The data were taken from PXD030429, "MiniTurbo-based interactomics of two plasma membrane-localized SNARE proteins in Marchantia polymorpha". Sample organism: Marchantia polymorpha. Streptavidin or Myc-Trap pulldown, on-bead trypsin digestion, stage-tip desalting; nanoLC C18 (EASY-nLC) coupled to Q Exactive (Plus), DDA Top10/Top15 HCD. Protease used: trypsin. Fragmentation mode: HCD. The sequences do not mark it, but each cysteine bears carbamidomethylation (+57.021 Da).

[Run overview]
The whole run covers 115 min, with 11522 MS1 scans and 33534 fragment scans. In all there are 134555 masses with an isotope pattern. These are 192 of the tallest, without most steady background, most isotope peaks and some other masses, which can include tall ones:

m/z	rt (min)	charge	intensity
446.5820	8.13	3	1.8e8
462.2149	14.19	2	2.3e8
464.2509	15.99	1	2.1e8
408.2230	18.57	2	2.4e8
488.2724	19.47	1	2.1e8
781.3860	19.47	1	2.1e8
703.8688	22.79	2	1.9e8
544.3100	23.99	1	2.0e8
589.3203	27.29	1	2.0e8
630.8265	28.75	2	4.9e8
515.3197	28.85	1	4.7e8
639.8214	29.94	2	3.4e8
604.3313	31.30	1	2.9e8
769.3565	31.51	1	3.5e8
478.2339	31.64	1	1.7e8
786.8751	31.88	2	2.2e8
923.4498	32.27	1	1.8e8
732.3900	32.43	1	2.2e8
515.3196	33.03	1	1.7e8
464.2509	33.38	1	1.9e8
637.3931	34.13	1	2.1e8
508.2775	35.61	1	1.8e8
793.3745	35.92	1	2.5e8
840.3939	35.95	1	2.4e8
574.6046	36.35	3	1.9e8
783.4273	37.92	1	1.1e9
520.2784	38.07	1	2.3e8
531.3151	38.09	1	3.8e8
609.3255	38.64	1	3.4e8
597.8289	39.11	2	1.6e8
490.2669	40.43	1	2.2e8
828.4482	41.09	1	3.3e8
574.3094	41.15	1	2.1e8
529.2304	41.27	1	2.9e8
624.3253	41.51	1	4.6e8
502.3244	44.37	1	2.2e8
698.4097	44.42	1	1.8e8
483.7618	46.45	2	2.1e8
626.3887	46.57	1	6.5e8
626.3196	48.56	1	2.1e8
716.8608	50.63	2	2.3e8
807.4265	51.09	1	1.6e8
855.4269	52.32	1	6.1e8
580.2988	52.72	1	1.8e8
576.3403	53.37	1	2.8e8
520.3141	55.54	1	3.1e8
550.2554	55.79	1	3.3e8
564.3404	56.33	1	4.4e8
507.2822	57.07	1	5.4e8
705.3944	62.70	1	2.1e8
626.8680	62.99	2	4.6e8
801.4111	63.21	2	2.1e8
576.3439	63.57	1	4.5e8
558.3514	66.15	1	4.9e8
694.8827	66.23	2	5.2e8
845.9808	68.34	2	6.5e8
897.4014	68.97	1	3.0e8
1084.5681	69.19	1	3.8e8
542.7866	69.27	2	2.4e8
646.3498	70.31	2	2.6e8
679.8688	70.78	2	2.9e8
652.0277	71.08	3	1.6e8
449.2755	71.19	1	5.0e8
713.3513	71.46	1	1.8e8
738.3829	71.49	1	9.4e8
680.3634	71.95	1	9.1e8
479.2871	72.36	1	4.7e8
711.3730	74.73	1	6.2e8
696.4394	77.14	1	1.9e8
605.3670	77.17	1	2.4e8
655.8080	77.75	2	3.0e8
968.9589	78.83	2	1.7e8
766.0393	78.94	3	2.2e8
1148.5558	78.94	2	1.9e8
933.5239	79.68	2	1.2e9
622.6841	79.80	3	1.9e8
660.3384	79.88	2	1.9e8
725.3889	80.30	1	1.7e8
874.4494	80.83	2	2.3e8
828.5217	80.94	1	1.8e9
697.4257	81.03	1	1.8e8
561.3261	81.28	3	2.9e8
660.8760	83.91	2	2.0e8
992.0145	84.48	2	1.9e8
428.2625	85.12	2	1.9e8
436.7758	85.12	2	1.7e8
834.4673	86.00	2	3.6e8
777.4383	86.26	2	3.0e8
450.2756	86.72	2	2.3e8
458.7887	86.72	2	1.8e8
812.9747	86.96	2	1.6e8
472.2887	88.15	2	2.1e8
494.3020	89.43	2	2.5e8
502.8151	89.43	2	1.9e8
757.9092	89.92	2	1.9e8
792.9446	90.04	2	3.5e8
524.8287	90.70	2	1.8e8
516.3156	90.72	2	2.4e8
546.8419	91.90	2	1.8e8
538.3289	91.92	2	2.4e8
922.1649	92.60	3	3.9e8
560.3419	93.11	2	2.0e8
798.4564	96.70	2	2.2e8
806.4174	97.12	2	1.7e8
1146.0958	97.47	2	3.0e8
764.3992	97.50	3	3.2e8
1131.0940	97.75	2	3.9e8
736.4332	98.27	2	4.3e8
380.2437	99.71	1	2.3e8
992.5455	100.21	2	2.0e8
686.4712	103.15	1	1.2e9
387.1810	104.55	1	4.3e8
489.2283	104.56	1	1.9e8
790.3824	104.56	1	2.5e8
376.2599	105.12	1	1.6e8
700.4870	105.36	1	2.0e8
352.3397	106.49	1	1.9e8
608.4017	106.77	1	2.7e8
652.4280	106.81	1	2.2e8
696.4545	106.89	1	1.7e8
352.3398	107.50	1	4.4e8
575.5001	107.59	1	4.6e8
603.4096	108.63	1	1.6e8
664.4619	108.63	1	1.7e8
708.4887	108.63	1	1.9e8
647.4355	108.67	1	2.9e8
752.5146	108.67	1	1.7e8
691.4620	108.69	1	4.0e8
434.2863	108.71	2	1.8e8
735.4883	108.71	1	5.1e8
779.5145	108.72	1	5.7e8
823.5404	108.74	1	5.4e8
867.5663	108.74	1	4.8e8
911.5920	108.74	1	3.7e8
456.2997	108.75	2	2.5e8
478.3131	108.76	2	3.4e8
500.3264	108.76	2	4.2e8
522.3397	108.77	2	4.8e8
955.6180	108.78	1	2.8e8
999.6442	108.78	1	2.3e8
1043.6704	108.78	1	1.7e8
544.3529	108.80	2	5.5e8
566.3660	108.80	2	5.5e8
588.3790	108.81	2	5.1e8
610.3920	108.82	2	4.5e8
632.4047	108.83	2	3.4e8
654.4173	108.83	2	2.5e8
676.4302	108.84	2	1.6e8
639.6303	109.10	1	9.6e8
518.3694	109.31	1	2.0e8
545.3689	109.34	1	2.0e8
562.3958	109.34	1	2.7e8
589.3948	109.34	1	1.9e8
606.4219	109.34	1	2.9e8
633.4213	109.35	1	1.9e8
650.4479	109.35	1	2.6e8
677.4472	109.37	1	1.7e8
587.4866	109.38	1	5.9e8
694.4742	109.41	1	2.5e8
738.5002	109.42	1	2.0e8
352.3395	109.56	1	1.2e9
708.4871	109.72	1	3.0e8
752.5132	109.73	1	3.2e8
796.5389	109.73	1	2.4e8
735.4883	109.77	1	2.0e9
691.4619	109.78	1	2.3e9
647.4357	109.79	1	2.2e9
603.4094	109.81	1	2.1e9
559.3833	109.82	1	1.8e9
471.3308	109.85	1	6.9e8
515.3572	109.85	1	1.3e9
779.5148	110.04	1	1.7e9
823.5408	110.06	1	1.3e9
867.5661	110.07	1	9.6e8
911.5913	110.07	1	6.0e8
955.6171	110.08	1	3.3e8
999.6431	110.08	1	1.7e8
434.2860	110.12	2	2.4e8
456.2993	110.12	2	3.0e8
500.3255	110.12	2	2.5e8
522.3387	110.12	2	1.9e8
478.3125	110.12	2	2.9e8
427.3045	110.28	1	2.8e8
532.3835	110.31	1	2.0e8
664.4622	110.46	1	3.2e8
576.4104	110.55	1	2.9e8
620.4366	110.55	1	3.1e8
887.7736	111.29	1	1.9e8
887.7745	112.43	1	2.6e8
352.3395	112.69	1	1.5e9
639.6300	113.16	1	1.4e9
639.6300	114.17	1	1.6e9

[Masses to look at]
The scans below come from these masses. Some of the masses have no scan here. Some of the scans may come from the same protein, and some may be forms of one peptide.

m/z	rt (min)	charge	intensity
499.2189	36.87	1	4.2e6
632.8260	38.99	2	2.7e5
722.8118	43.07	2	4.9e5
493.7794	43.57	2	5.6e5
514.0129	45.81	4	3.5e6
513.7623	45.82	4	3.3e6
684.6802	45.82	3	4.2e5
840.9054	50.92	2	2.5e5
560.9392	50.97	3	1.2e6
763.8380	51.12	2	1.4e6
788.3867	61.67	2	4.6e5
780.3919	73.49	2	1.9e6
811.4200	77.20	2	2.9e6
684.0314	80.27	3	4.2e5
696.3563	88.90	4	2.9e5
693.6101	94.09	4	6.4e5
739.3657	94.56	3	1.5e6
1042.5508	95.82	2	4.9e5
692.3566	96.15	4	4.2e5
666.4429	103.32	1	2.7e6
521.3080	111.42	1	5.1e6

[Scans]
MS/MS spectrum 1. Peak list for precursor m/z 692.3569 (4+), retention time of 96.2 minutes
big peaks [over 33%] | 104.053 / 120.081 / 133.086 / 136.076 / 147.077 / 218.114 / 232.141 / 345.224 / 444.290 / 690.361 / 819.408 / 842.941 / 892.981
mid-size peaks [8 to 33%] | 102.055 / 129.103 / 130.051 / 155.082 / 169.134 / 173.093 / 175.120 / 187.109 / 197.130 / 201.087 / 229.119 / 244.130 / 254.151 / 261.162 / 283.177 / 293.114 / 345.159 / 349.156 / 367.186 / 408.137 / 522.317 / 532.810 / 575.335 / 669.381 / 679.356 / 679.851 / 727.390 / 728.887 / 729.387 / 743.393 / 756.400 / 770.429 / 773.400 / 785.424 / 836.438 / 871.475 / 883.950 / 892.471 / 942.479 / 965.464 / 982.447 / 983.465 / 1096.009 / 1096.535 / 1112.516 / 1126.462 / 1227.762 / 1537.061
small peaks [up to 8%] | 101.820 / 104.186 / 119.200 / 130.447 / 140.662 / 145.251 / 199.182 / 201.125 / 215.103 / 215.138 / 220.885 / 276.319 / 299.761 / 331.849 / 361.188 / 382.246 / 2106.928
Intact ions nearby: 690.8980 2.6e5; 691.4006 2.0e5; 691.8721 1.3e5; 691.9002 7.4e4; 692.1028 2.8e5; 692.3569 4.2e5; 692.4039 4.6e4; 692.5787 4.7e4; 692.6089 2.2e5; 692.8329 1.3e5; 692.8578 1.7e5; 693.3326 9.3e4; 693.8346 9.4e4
Top candidate: SKADDLLITRDEVLDVYEDMVLGR at M+1, probability 0.99
From: Pyruvate dehydrogenase E1 component subunit alpha (AXG93_1052s1020, A0A176VU04)
Marked peaks: immonium E at 102.055 | immonium M at 104.053 | immonium Y at 136.076 | y1 at 175.120 | internal DV-CO at 187.109 | internal IT-H2O at 197.130 | internal DL-CO at 201.125 | internal DV at 215.103 | internal IT at 215.138 | internal DL at 229.119 | y2 at 232.141 | internal YE at 293.114 | y3 at 345.224 | internal YED at 408.137 | y4 at 444.290 | y5 at 575.335 | b12^2 at 679.356 | b12^2 M+1 at 679.851 | y6 at 690.361 | b13^2 at 728.887 | b13^2 M+1 at 729.387 | b7 at 743.393 | b14^2 at 785.424 | y7 at 819.408 | b15^2 at 842.941 | b16-NH3^2 at 883.950 | b16^2 at 892.471 | b16^2 M+1 at 892.981

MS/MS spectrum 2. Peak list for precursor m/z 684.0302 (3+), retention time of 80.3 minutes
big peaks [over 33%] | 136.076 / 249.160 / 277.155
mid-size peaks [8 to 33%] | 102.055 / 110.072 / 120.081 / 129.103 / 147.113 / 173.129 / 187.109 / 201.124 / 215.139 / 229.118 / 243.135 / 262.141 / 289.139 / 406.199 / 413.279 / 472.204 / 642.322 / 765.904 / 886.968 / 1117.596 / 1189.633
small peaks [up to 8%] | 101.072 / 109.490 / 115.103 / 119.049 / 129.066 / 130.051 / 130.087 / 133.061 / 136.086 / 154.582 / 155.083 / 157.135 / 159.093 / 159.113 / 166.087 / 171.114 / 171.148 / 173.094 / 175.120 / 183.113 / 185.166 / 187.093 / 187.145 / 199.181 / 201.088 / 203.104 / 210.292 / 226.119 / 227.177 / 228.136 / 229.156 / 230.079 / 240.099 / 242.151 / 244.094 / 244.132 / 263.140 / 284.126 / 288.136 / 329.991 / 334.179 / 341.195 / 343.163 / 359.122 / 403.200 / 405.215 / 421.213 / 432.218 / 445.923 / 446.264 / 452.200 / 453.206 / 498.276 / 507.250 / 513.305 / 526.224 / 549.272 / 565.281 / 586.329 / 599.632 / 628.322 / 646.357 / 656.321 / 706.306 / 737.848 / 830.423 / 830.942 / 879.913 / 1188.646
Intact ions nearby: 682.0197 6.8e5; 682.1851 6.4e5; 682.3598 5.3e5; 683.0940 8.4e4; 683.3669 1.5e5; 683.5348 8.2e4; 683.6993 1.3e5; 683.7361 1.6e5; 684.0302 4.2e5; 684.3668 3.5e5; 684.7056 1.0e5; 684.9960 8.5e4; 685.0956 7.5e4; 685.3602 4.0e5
Top candidate: YILENDLATEAELKAIDK at M+1, probability 0.90
From: Pyruvate dehydrogenase E1 component subunit alpha (AXG93_1052s1020, A0A176VU04)
Marked peaks: immonium E at 102.055 | y1-H2O at 129.103 | y1-NH3 at 130.087 | immonium Y at 136.076 | y1 at 147.113 | y2-H2O at 244.132 | a2 at 249.160 | y2 at 262.141 | b2 at 277.155 | internal NDL at 343.163 | internal END at 359.122 | y4 at 446.264 | internal LEND at 472.204 | y14^2 at 765.904 | y15^2 at 830.423 | y16^2 at 886.968 | y11 at 1188.646

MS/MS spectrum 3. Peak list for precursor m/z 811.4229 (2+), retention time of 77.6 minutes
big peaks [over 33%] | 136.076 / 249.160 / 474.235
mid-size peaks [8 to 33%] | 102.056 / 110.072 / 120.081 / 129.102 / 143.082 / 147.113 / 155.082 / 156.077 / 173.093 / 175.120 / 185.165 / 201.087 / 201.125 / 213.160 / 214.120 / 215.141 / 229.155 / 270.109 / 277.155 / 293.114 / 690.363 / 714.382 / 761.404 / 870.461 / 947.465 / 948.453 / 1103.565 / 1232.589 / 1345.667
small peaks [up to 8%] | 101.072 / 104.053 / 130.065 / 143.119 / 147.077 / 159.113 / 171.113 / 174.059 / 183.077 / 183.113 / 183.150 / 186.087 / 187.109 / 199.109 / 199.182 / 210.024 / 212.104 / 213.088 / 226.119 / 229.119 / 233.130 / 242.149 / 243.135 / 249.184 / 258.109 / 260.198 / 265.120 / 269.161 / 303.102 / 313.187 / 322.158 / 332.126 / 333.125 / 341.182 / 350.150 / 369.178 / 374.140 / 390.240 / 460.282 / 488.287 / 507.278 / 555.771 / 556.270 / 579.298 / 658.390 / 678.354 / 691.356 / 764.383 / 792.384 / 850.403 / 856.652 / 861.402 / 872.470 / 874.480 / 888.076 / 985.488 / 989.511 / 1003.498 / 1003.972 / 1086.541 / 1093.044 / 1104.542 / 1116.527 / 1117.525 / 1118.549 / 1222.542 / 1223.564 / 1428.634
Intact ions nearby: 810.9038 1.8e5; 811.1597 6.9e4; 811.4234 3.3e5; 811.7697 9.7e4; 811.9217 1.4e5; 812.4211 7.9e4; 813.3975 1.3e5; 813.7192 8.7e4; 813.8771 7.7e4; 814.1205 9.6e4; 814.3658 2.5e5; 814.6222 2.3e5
Top candidate: YILENDLATEAELK, probability 0.99
From: Pyruvate dehydrogenase E1 component subunit alpha (AXG93_1052s1020, A0A176VU04)
Marked peaks: immonium E at 102.056 | y1-H2O at 129.102 | immonium Y at 136.076 | y1 at 147.113 | a2 at 249.160 | y2 at 260.198 | b2 at 277.155 | b3 at 390.240 | y4 at 460.282 | y6 at 690.363 | y7 at 761.404 | y8 at 874.480 | y9 at 989.511 | y10-NH3 at 1086.541 | y10 at 1103.565 | y11 at 1232.589 | y12 at 1345.667

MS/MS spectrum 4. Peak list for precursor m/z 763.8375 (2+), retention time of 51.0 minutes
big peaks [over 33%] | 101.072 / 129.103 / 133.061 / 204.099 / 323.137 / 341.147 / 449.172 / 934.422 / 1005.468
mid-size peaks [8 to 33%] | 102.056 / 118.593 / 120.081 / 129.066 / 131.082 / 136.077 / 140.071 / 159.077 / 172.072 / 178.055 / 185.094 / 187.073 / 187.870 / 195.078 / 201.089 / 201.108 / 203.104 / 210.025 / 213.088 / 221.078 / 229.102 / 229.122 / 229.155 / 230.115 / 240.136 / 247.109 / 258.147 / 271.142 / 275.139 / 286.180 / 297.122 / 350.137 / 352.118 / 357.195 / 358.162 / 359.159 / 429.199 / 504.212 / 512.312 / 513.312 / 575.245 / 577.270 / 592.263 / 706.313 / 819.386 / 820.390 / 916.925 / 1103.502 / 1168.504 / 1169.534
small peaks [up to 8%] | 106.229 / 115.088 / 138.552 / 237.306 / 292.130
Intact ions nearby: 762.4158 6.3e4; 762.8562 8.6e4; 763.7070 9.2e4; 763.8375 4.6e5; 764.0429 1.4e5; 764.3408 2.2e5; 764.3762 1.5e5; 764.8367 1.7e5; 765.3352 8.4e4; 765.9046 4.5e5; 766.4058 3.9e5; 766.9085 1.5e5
Top candidate: ETQYADIEKPMSD, probability 0.99
From: Delta(24)-sterol reductase (AXG93_3544s1030, A0A176VRE0)
Marked peaks: immonium Q at 101.072 | a1 at 102.056 | immonium Y at 136.077 | a2 at 203.104 | b2-H2O at 213.088 | y2 at 221.078 | b3-H2O at 341.147 | internal YAD at 350.137 | y3 at 352.118 | internal KPM at 357.195 | internal DIE at 358.162 | b3 at 359.159 | internal ADIE at 429.199 | y4 at 449.172 | b4-H2O at 504.212 | b5-H2O at 575.245 | y5 at 577.270 | y6 at 706.313 | y7 at 819.386 | y8 at 934.422 | y9 at 1005.468 | y10 at 1168.504

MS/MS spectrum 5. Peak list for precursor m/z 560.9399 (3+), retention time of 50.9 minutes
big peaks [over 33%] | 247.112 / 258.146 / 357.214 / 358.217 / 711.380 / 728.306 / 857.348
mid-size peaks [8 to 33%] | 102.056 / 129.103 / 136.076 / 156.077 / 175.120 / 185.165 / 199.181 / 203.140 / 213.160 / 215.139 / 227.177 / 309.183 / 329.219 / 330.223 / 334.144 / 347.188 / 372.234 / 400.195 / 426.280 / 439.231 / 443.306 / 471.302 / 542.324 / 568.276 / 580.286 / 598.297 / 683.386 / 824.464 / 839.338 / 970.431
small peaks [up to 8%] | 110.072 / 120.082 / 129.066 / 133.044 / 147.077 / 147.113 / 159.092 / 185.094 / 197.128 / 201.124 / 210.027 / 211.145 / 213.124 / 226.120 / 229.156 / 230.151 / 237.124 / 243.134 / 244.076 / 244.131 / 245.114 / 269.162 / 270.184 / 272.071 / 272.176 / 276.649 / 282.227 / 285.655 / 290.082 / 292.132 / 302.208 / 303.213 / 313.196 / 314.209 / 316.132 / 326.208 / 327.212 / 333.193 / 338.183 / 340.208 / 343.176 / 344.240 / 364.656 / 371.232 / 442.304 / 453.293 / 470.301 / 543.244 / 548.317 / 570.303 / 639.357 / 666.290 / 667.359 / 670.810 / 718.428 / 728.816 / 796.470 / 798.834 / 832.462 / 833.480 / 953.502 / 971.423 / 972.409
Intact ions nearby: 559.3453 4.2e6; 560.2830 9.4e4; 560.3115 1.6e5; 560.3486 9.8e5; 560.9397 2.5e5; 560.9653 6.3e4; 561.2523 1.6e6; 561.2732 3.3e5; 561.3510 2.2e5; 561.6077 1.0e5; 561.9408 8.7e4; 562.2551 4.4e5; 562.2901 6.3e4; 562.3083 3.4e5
Top candidate: RGEGPTLIECETYR, probability 0.99
From: Pyruvate dehydrogenase E1 component subunit alpha (AXG93_1052s1020, A0A176VU04)
Marked peaks: immonium E at 102.056 | immonium C(cam) at 133.044 | immonium Y at 136.076 | y1 at 175.120 | y2 at 338.183 | b3 at 343.176 | b7-H2O^2 at 347.188 | y5^2 at 364.656 | b4 at 400.195 | y3 at 439.231 | y4 at 568.276 | a6 at 570.303 | b6-H2O at 580.286 | b6 at 598.297 | a7 at 683.386 | b7 at 711.380 | y5 at 728.306 | a8 at 796.470 | b8 at 824.464 | y6-H2O at 839.338 | y6 at 857.348 | b9 at 953.502 | y7 at 970.431

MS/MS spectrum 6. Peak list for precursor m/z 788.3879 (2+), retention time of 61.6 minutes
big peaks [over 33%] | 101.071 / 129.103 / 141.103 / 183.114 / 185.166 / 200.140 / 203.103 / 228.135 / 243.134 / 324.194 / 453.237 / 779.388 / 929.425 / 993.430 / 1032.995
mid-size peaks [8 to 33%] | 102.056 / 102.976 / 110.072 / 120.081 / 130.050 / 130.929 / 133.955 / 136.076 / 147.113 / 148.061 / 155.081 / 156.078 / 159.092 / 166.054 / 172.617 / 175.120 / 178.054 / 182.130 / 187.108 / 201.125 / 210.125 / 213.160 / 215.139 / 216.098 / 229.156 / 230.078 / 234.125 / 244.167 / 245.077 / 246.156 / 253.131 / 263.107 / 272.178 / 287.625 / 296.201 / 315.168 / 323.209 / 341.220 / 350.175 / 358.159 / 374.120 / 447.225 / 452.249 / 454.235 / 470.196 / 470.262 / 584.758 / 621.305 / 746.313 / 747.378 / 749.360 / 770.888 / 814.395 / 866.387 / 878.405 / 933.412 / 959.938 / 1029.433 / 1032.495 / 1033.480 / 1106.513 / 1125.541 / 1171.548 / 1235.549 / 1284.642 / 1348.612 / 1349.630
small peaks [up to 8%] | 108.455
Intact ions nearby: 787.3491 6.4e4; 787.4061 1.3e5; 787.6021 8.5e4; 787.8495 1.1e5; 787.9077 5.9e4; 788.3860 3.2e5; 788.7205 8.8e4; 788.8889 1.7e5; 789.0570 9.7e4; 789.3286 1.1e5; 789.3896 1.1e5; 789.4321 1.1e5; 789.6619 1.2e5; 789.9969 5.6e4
Top candidate: QVLEIDEENM(+15.99)IAR, probability 0.99
From: Delta(24)-sterol reductase (AXG93_3544s1030, A0A176VRE0)
Marked peaks: a1 at 101.071 | immonium E at 102.056 | y1 at 175.120 | a2 at 200.140 | b2-H2O at 210.125 | b2 at 228.135 | y2 at 246.156 | b3-H2O at 323.209 | b3-NH3 at 324.194 | b3 at 341.220 | internal EID at 358.159 | internal DEE at 374.120 | b4-H2O at 452.249 | b4-NH3 at 453.237 | b4 at 470.262 | y6 at 749.360 | precursor-H2O^2 at 779.388 | y7 at 878.405 | y8 at 993.430 | y9 at 1106.513 | y10 at 1235.549 | y11-CH4SO at 1284.642

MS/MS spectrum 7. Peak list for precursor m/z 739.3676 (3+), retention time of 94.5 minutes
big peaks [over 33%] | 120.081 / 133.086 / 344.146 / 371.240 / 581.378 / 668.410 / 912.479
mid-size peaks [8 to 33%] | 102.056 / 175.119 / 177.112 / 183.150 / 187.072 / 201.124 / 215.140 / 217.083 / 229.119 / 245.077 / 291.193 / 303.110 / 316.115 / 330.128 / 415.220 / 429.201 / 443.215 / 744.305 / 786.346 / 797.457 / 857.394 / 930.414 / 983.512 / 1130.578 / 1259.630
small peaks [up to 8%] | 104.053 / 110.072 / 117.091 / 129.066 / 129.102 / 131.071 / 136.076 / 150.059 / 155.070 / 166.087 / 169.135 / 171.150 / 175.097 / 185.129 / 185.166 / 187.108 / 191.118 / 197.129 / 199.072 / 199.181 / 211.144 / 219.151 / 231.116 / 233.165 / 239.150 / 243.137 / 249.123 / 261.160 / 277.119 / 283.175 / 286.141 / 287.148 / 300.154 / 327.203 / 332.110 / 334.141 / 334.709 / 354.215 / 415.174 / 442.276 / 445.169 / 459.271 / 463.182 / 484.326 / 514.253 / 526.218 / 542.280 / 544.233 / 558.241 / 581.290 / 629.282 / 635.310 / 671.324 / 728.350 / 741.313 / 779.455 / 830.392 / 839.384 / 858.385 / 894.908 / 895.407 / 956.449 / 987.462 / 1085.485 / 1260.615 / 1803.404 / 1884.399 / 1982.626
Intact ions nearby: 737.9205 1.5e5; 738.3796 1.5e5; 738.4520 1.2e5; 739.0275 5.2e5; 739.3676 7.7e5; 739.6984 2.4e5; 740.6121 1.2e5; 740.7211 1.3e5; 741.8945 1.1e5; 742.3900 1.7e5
Top candidate: IDDVVEDAVEFADESPLPVR at M+1, probability 0.99
From: Pyruvate dehydrogenase E1 component subunit alpha (AXG93_1052s1020, A0A176VU04)
Marked peaks: immonium E at 102.056 | immonium F at 120.081 | internal PV-CO at 169.135 | y1 at 175.119 | internal PL-CO at 183.150 | internal DA at 187.072 | internal PV at 197.129 | internal ES-H2O at 199.072 | a2 at 201.124 | internal PL at 211.144 | internal ES at 217.083 | b2 at 229.119 | internal ED at 245.077 | internal EF-CO at 249.123 | internal EF at 277.119 | internal DAV at 286.141 | y5^2 at 291.193 | internal AVE at 300.154 | internal EDA at 316.115 | internal DDV at 330.128 | internal DES at 332.110 | internal FAD at 334.141 | y6^2 at 334.709 | b3 at 344.146 | y3-NH3 at 354.215 | y3 at 371.240 | a4 at 415.220 | internal DDVV at 429.201 | b4 at 443.215 | internal EFAD at 463.182 | y4 at 484.326 | b5 at 542.280 | y5 at 581.378 | y6 at 668.410 | b6 at 671.324 | b7 at 786.346 | y7 at 797.457 | b8-H2O at 839.384 | b8 at 857.394 | y8 at 912.479 | b9 at 956.449 | y9 at 983.512 | y10 at 1130.578 | y11 at 1259.630

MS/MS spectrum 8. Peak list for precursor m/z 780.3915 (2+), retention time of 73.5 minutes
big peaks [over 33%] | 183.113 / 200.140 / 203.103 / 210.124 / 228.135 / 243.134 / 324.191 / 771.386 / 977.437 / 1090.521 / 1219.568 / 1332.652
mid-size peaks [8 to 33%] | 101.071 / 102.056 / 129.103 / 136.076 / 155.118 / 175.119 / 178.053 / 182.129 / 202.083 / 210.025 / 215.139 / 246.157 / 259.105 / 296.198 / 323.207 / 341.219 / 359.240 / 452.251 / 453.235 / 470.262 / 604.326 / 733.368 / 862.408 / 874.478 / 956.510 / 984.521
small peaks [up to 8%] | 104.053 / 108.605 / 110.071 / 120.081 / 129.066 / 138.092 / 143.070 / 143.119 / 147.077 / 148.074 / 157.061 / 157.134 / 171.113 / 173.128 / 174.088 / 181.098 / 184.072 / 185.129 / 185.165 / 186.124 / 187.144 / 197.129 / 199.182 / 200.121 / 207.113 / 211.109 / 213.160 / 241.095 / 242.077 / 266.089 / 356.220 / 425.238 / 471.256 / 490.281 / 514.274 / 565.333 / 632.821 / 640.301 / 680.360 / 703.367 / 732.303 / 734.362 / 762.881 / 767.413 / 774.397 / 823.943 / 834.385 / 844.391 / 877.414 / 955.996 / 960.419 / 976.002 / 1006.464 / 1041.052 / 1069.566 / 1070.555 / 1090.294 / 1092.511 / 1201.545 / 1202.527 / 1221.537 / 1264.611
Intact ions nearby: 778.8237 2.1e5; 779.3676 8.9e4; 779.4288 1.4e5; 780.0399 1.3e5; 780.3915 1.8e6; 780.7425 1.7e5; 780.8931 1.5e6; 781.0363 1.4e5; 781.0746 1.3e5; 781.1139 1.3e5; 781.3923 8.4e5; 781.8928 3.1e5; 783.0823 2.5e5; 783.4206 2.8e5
Against scan 6, the neutral mass is about 15.99 Da lighter. Shared peaks include scan 6's b2, b3, b4, y1 and y2. Moved by the same mass: scan 6's y6 to 733.368, y7 to 862.408, y8 to 977.437, y9 to 1090.521, y10 to 1219.568.
Top candidate: QVLEIDEENMIAR, probability 0.99
From: Delta(24)-sterol reductase (AXG93_3544s1030, A0A176VRE0)
Marked peaks: a1 at 101.071 | immonium E at 102.056 | immonium M at 104.053 | internal IA-CO at 157.134 | y1 at 175.119 | internal IA at 185.129 | internal VL-CO at 185.165 | a2 at 200.140 | b2-H2O at 210.124 | b2-NH3 at 211.109 | internal VL at 213.160 | internal LE-CO at 215.139 | b2 at 228.135 | internal LE at 243.134 | y2 at 246.157 | b3-H2O at 323.207 | b3-NH3 at 324.191 | b3 at 341.219 | internal LEI at 356.220 | y3 at 359.240 | b4-H2O at 452.251 | b4-NH3 at 453.235 | b4 at 470.262 | y4 at 490.281 | b5-H2O at 565.333 | y5 at 604.326 | b6-H2O at 680.360 | y6 at 733.368 | precursor-H2O^2 at 771.386 | y7 at 862.408 | y8-NH3 at 960.419 | y8 at 977.437 | y9 at 1090.521 | b10 at 1201.545 | y10-NH3 at 1202.527 | y10 at 1219.568 | y11 at 1332.652

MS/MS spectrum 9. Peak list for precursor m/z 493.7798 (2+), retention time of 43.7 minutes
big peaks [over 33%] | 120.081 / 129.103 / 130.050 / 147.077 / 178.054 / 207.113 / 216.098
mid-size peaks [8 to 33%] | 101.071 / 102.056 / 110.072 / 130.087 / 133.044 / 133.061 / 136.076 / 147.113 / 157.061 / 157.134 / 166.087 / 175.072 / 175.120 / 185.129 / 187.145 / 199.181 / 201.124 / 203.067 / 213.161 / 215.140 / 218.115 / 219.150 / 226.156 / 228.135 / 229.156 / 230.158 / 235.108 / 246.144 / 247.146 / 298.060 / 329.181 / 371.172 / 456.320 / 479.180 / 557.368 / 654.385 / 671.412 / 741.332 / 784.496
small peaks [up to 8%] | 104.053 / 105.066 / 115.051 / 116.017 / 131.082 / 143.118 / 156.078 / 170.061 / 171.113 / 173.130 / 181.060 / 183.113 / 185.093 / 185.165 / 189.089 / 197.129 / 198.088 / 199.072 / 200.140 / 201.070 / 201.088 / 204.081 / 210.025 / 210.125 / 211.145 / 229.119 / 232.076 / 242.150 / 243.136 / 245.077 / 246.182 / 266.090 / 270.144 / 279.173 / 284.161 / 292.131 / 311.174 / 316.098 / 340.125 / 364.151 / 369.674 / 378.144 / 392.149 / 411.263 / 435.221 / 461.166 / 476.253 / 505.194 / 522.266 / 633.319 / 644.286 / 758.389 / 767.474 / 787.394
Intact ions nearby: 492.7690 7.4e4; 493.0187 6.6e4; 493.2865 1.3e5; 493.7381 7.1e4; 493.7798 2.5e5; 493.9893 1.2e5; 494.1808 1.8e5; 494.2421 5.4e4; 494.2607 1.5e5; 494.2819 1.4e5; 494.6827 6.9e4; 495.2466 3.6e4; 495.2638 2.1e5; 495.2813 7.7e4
Top candidate: SDLNTPLVK, probability 0.99
From: Delta(24)-sterol reductase (AXG93_3544s1030, A0A176VRE0)
Marked peaks: y1-H2O at 129.103 | y1-NH3 at 130.087 | y1 at 147.113 | a2 at 175.072 | b2 at 203.067 | y2-NH3 at 229.156 | y2 at 246.182 | y4 at 456.320 | y5 at 557.368 | y6-NH3 at 654.385 | y6 at 671.412 | y7-NH3 at 767.474 | y7 at 784.496

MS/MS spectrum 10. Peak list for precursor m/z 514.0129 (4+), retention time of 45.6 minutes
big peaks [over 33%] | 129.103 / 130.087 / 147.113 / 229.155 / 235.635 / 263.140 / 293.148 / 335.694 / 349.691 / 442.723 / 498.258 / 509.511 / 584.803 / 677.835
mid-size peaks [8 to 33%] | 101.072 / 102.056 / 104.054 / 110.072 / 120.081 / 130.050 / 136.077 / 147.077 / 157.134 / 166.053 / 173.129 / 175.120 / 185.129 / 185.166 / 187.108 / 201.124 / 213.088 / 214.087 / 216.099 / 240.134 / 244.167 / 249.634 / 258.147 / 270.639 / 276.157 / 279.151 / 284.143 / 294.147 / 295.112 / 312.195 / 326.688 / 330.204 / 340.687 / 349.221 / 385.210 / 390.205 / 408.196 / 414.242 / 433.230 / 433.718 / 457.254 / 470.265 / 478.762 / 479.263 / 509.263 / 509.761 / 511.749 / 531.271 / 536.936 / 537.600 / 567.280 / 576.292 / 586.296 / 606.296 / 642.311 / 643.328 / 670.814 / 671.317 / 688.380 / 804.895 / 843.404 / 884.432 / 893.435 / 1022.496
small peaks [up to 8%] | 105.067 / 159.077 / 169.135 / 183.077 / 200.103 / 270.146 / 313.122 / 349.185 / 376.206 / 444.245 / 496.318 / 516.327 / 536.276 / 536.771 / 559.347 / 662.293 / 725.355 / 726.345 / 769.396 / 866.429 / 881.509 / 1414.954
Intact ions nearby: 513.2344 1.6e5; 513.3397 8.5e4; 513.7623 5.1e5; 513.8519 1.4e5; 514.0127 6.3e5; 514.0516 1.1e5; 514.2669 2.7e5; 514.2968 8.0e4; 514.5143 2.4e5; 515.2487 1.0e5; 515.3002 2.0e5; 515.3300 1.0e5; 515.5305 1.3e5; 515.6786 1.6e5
Top candidate: FRGHSLADPDELRNPAEK at M+1, probability 0.99
From: Pyruvate dehydrogenase E1 component subunit alpha (AXG93_1052s1020, A0A176VU04)
Marked peaks: immonium E at 102.056 | immonium H at 110.072 | immonium F at 120.081 | y1-H2O at 129.103 | y1-NH3 at 130.087 | y1 at 147.113 | internal LA-CO at 157.134 | internal SL-CO at 173.129 | internal LA at 185.129 | internal SL at 201.124 | internal DP at 213.088 | b4^2 at 249.634 | y2-H2O at 258.147 | y2 at 276.157 | b5-H2O^2 at 284.143 | b5^2 at 293.148 | b6-H2O^2 at 340.687 | y6-NH3^2 at 349.185 | b6^2 at 349.691 | b7-H2O^2 at 376.206 | b7^2 at 385.210 | y10^3 at 390.205 | y7^2 at 414.242 | b8-H2O^2 at 433.718 | b8^2 at 442.723 | y4 at 444.245 | a4 at 470.265 | y8^2 at 478.762 | y8^2 M+1 at 479.263 | b4 at 498.258 | precursor-H2O^4 at 509.263 | precursor-NH3^4 at 509.511 | precursor-NH3^4 M+1 at 509.761 | y9^2 at 536.276 | b14^3 at 536.936 | b5-H2O at 567.280 | y10-NH3^2 at 576.292 | y10^2 at 584.803 | y11^2 at 642.311 | y12^2 at 677.835 | internal PDELRN at 725.355 | b14^2 at 804.895 | b8-H2O at 866.429 | b8 at 884.432

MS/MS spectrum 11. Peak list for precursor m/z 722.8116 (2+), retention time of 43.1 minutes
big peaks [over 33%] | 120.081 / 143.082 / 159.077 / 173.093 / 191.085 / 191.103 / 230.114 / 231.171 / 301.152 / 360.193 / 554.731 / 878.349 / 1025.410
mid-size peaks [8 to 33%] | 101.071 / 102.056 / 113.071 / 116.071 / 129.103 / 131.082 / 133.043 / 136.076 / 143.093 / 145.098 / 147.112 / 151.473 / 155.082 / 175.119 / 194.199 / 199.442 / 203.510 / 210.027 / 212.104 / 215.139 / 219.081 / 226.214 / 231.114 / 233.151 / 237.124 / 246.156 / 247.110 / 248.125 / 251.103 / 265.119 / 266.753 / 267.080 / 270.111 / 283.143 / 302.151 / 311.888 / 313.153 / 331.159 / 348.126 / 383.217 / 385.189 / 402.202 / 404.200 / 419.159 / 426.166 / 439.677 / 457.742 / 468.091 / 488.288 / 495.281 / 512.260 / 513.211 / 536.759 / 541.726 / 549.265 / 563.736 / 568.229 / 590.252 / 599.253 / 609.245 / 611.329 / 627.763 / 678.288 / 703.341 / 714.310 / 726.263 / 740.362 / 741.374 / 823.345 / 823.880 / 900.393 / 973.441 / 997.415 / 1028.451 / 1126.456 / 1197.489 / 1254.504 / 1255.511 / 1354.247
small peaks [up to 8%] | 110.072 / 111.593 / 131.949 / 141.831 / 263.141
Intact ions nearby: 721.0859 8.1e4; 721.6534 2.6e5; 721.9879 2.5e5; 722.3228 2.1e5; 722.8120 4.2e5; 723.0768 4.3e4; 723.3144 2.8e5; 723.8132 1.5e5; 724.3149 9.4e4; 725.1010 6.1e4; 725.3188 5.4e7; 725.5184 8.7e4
Top candidate: YRCEDPGFTAGTA, probability 0.99
From: Pyruvate dehydrogenase E1 component subunit alpha (AXG93_1052s1020, A0A176VU04)
Marked peaks: immonium E at 102.056 | immonium F at 120.081 | internal GT-CO at 131.082 | immonium C(cam) at 133.043 | immonium Y at 136.076 | internal PG at 155.082 | internal GT at 159.077 | y2-H2O at 173.093 | y2 at 191.103 | y3-H2O at 230.114 | y3 at 248.125 | internal DPG at 270.111 | y4-H2O at 301.152 | internal PGF at 302.151 | internal TAGT at 331.159 | y5-H2O at 402.202 | b7^2 at 439.677 | b8^2 at 513.211 | y6-H2O at 549.265 | b9-H2O^2 at 554.731 | b9^2 at 563.736 | b10-H2O^2 at 590.252 | b10^2 at 599.253 | b4 at 609.245 | b11^2 at 627.763 | b12^2 at 678.288 | y8-H2O at 703.341 | precursor-NH3^2 at 714.310 | b7 at 878.349 | a8 at 997.415 | b8 at 1025.410 | b9 at 1126.456 | b10 at 1197.489 | b11 at 1254.504 | b11 M+1 at 1255.511

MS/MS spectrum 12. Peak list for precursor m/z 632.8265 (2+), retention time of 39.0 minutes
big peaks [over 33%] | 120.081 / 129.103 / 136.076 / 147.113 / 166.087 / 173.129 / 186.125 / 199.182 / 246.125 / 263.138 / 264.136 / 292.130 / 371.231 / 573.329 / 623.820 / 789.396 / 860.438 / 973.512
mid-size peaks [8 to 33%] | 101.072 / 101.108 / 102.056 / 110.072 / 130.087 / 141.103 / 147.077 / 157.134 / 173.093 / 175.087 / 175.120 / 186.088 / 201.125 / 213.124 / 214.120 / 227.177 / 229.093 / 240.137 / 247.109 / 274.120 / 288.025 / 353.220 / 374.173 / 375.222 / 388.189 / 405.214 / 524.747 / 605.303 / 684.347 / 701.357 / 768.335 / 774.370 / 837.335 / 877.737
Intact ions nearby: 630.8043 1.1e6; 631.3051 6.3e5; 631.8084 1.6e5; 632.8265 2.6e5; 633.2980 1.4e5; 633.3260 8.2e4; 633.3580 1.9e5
Top candidate: QYIASEPTVEK, probability 0.99
From: Uncharacterized protein (AXG93_857s1010, A0A176WDW9)
Marked peaks: a1 at 101.072 | immonium K at 101.108 | immonium E at 102.056 | y1-H2O at 129.103 | y1-NH3 at 130.087 | immonium Y at 136.076 | y1 at 147.113 | a2 at 264.136 | b2-H2O at 274.120 | b2 at 292.130 | y3 at 375.222 | b3-NH3 at 388.189 | b3 at 405.214 | y5 at 573.329 | precursor-H2O^2 at 623.820 | y6-H2O at 684.347 | y7 at 789.396 | y8 at 860.438 | y9 at 973.512

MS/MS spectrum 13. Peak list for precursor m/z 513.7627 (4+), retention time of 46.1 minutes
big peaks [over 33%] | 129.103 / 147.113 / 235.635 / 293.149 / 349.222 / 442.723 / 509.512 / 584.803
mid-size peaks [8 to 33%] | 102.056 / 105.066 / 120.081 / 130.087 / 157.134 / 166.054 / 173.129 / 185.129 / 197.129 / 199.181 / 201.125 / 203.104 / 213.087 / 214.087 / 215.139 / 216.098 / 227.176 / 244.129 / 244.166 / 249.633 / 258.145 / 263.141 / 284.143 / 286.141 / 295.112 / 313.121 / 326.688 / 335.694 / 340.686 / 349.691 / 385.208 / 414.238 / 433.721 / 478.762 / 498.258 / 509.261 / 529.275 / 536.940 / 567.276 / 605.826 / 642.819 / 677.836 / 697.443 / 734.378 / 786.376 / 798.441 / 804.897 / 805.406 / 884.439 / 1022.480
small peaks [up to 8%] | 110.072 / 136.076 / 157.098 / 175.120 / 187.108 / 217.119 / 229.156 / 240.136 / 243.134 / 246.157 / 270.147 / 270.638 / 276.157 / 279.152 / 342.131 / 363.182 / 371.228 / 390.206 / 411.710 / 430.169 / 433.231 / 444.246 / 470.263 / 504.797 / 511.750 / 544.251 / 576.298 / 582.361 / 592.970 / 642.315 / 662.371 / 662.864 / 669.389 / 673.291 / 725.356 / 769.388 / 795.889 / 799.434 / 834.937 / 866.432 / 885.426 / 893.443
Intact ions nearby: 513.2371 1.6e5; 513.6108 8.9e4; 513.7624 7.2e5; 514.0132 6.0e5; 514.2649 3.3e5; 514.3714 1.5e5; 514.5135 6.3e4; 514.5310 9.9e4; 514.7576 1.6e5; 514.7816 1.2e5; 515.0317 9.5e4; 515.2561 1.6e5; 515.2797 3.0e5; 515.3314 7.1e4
Top candidate: FRGHSLADPDELRNPAEK, probability 0.99
From: Pyruvate dehydrogenase E1 component subunit alpha (AXG93_1052s1020, A0A176VU04)
Marked peaks: immonium E at 102.056 | immonium H at 110.072 | immonium F at 120.081 | y1-H2O at 129.103 | y1-NH3 at 130.087 | y1 at 147.113 | internal LA-CO at 157.134 | internal SL-CO at 173.129 | internal LA at 185.129 | internal SL at 201.125 | internal DP at 213.087 | internal EL-CO at 215.139 | internal EL at 243.134 | b4^2 at 249.633 | y2-H2O at 258.145 | y2 at 276.157 | b5-H2O^2 at 284.143 | b5^2 at 293.149 | b6-H2O^2 at 340.686 | internal PDE at 342.131 | b6^2 at 349.691 | b7^2 at 385.208 | y10^3 at 390.206 | y7^2 at 414.238 | b8-H2O^2 at 433.721 | b8^2 at 442.723 | y4 at 444.246 | a4 at 470.263 | y8^2 at 478.762 | b4 at 498.258 | precursor-H2O^4 at 509.261 | precursor-NH3^4 at 509.512 | b14^3 at 536.940 | b5-H2O at 567.276 | y10^2 at 584.803 | b16^3 at 592.970 | y11^2 at 642.315 | y11^2 M+1 at 642.819 | y12^2 at 677.836 | internal PDELRN at 725.356 | y13^2 at 734.378 | b14-H2O^2 at 795.889 | b14^2 at 804.897 | b14^2 M+1 at 805.406 | b8-H2O at 866.432 | b8 at 884.439

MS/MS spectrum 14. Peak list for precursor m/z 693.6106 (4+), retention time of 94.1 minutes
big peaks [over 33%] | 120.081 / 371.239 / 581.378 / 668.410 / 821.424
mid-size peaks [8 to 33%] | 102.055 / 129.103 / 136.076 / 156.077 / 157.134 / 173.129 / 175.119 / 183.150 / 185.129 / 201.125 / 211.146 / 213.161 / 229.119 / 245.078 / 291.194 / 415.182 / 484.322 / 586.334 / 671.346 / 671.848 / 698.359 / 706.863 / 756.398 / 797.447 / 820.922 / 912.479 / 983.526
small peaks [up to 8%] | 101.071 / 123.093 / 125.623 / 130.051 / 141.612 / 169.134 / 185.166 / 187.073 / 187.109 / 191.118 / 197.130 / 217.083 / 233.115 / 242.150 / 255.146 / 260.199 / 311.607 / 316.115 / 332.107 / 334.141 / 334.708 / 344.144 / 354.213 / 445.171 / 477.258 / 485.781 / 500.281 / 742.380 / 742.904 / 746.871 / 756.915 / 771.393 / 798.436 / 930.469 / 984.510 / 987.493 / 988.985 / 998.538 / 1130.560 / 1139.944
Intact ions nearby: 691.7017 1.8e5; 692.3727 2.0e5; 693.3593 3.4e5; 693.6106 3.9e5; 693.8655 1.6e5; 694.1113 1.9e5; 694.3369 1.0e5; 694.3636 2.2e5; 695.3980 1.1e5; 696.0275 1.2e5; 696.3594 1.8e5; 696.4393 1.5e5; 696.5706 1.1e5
Top candidate: AIDKKIDDVVEDAVEFADESPLPVR at M+1, probability 0.99
From: Pyruvate dehydrogenase E1 component subunit alpha (AXG93_1052s1020, A0A176VU04)
Marked peaks: immonium E at 102.055 | immonium F at 120.081 | a2 at 157.134 | internal PV-CO at 169.134 | y1 at 175.119 | internal PL-CO at 183.150 | b2 at 185.129 | internal DA at 187.073 | internal PV at 197.130 | internal ID-CO at 201.125 | internal PL at 211.146 | internal ES at 217.083 | internal ID at 229.119 | internal ED at 245.078 | y5^2 at 291.194 | internal EDA at 316.115 | internal DES at 332.107 | internal FAD at 334.141 | y6^2 at 334.708 | internal IDD at 344.144 | y3-NH3 at 354.213 | y3 at 371.239 | internal VEDA at 415.182 | y4 at 484.322 | y5 at 581.378 | y6 at 668.410 | b12^2 at 671.346 | b12^2 M+1 at 671.848 | b13-NH3^2 at 698.359 | b13^2 at 706.863 | b14^2 at 756.398 | y7 at 797.447 | b15^2 at 820.922 | b15^2 M+1 at 821.424 | y8 at 912.479 | y9 at 983.526 | b18^2 at 987.493 | b9 at 998.538

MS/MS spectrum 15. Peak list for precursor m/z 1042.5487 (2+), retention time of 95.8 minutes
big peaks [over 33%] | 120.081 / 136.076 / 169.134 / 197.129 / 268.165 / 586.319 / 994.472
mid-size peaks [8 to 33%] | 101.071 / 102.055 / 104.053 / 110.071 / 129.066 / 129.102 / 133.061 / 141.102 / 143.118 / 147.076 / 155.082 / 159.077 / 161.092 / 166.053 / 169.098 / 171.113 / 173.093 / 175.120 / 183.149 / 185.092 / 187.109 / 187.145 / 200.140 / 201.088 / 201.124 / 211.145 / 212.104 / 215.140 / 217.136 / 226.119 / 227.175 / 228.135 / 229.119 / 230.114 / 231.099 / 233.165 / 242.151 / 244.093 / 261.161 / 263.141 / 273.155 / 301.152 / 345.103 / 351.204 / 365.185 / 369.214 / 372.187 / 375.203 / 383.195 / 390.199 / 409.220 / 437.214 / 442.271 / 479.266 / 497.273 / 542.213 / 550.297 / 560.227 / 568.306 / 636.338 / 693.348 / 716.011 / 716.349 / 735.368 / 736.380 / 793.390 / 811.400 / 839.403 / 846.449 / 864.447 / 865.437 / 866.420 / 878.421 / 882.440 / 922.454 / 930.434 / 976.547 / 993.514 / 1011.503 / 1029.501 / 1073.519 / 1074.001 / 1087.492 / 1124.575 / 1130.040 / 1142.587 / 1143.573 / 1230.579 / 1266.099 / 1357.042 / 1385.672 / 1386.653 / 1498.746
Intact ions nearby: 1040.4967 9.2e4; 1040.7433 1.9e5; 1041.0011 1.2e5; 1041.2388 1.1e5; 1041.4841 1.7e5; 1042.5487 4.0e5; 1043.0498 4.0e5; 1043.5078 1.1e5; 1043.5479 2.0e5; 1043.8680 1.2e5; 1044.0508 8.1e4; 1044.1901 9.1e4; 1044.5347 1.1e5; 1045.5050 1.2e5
Top candidate: EHGLLGGFAFIGEGIPVATGAA, probability 0.90
From: Pyruvate dehydrogenase E1 component subunit alpha (AXG93_1052s1020, A0A176VU04)
Marked peaks: a1 at 102.055 | immonium H at 110.071 | immonium F at 120.081 | y2 at 161.092 | internal ATG-H2O at 212.104 | internal LGG at 228.135 | internal ATG at 230.114 | internal GEG at 244.093 | internal GIP at 268.165 | y4-H2O at 301.152 | internal PVAT at 369.214 | y5-H2O at 372.187 | internal LGGF at 375.203 | y5 at 390.199 | a4 at 409.220 | b4 at 437.214 | internal FAFI at 479.266 | internal PVATGA at 497.273 | b5 at 550.297 | y7-H2O at 568.306 | y7 at 586.319 | b14^2 at 693.348 | b8-H2O at 793.390 | b8 at 811.400 | b9-H2O at 864.447 | b9 at 882.440 | b10-H2O at 1011.503 | b10 at 1029.501 | b11-H2O at 1124.575 | b11 at 1142.587 | b14 at 1385.672 | b15 at 1498.746

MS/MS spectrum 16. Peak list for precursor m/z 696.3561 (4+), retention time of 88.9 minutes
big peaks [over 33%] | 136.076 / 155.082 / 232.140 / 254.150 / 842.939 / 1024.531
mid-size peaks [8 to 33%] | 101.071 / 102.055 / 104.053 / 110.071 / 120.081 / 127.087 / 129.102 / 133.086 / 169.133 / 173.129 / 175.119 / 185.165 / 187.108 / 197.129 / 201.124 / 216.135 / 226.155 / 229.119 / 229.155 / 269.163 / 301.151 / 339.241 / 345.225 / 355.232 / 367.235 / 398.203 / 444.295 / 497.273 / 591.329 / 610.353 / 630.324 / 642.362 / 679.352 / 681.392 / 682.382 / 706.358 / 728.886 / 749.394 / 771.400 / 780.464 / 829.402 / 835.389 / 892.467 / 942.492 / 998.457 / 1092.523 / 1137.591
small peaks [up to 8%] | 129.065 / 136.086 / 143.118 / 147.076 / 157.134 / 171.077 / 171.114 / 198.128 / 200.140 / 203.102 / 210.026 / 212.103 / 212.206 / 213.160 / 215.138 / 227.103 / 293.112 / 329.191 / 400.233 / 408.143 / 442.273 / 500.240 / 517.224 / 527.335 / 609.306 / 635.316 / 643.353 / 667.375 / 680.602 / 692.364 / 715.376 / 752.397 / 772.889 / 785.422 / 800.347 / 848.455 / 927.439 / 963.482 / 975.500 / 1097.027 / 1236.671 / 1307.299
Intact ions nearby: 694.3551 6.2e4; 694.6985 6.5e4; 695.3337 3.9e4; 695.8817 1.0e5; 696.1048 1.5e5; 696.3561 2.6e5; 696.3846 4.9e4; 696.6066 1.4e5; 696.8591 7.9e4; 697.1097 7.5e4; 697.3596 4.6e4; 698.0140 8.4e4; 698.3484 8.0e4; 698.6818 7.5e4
Top candidate: SKADDLLITRDEVLDVYEDM(+15.99)VLGR at M+1, probability 0.99
From: Pyruvate dehydrogenase E1 component subunit alpha (AXG93_1052s1020, A0A176VU04)
Marked peaks: immonium E at 102.055 | immonium M at 104.053 | immonium Y at 136.076 | y1 at 175.119 | b2 at 216.135 | y2 at 232.140 | b3-H2O at 269.163 | y3 at 345.225 | internal YED at 408.143 | y4 at 444.295 | b5 at 517.224 | y5 at 591.329 | b12^2 at 679.352 | y6 at 706.358 | b13^2 at 728.886 | y7-CH4SO at 771.400 | b14^2 at 785.422 | y7 at 835.389 | b15^2 at 842.939 | b16^2 at 892.467 | y16^2 at 963.482 | y8 at 998.457

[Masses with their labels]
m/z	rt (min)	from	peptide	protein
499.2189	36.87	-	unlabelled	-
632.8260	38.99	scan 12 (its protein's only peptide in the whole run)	QYIASEPTVEK	Uncharacterized protein (A0A176WDW9) (rests on one peptide)
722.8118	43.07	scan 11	YRCEDPGFTAGTA	Pyruvate dehydrogenase E1 component subunit alpha (A0A176VU04)
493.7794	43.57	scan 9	SDLNTPLVK	Delta(24)-sterol reductase (A0A176VRE0)
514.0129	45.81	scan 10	FRGHSLADPDELRNPAEK at M+1	Pyruvate dehydrogenase E1 component subunit alpha (A0A176VU04)
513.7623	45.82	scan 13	FRGHSLADPDELRNPAEK	Pyruvate dehydrogenase E1 component subunit alpha (A0A176VU04)
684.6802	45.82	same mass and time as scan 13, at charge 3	FRGHSLADPDELRNPAEK	Pyruvate dehydrogenase E1 component subunit alpha (A0A176VU04)
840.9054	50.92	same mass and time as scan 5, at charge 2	RGEGPTLIECETYR	Pyruvate dehydrogenase E1 component subunit alpha (A0A176VU04)
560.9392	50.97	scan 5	RGEGPTLIECETYR	Pyruvate dehydrogenase E1 component subunit alpha (A0A176VU04)
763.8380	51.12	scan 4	ETQYADIEKPMSD	Delta(24)-sterol reductase (A0A176VRE0)
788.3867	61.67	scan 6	QVLEIDEENM(+15.99)IAR	Delta(24)-sterol reductase (A0A176VRE0)
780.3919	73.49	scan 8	QVLEIDEENMIAR	Delta(24)-sterol reductase (A0A176VRE0)
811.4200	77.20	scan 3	YILENDLATEAELK	Pyruvate dehydrogenase E1 component subunit alpha (A0A176VU04)
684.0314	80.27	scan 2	YILENDLATEAELKAIDK at M+1	Pyruvate dehydrogenase E1 component subunit alpha (A0A176VU04)
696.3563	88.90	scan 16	SKADDLLITRDEVLDVYEDM(+15.99)VLGR at M+1	Pyruvate dehydrogenase E1 component subunit alpha (A0A176VU04)
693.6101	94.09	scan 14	AIDKKIDDVVEDAVEFADESPLPVR at M+1	Pyruvate dehydrogenase E1 component subunit alpha (A0A176VU04)
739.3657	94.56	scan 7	IDDVVEDAVEFADESPLPVR at M+1	Pyruvate dehydrogenase E1 component subunit alpha (A0A176VU04)
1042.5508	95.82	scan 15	EHGLLGGFAFIGEGIPVATGAA	Pyruvate dehydrogenase E1 component subunit alpha (A0A176VU04)
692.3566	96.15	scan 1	SKADDLLITRDEVLDVYEDMVLGR at M+1	Pyruvate dehydrogenase E1 component subunit alpha (A0A176VU04)
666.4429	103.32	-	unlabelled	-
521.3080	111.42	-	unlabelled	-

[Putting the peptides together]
- Scans 1, 2, 3, 5, 7, 10, 11, 13, 14, 15 and 16: 9 peptides of Pyruvate dehydrogenase E1 component subunit alpha (AXG93_1052s1020, A0A176VU04). These scans cover residues 78-101, 188-209, 315-346, 361-399 and 421-433 of its 435 residues.
- Scans 4, 6, 8 and 9: 3 peptides of Delta(24)-sterol reductase (AXG93_3544s1030, A0A176VRE0). These scans cover residues 2-10, 116-128 and 556-568 of its 568 residues.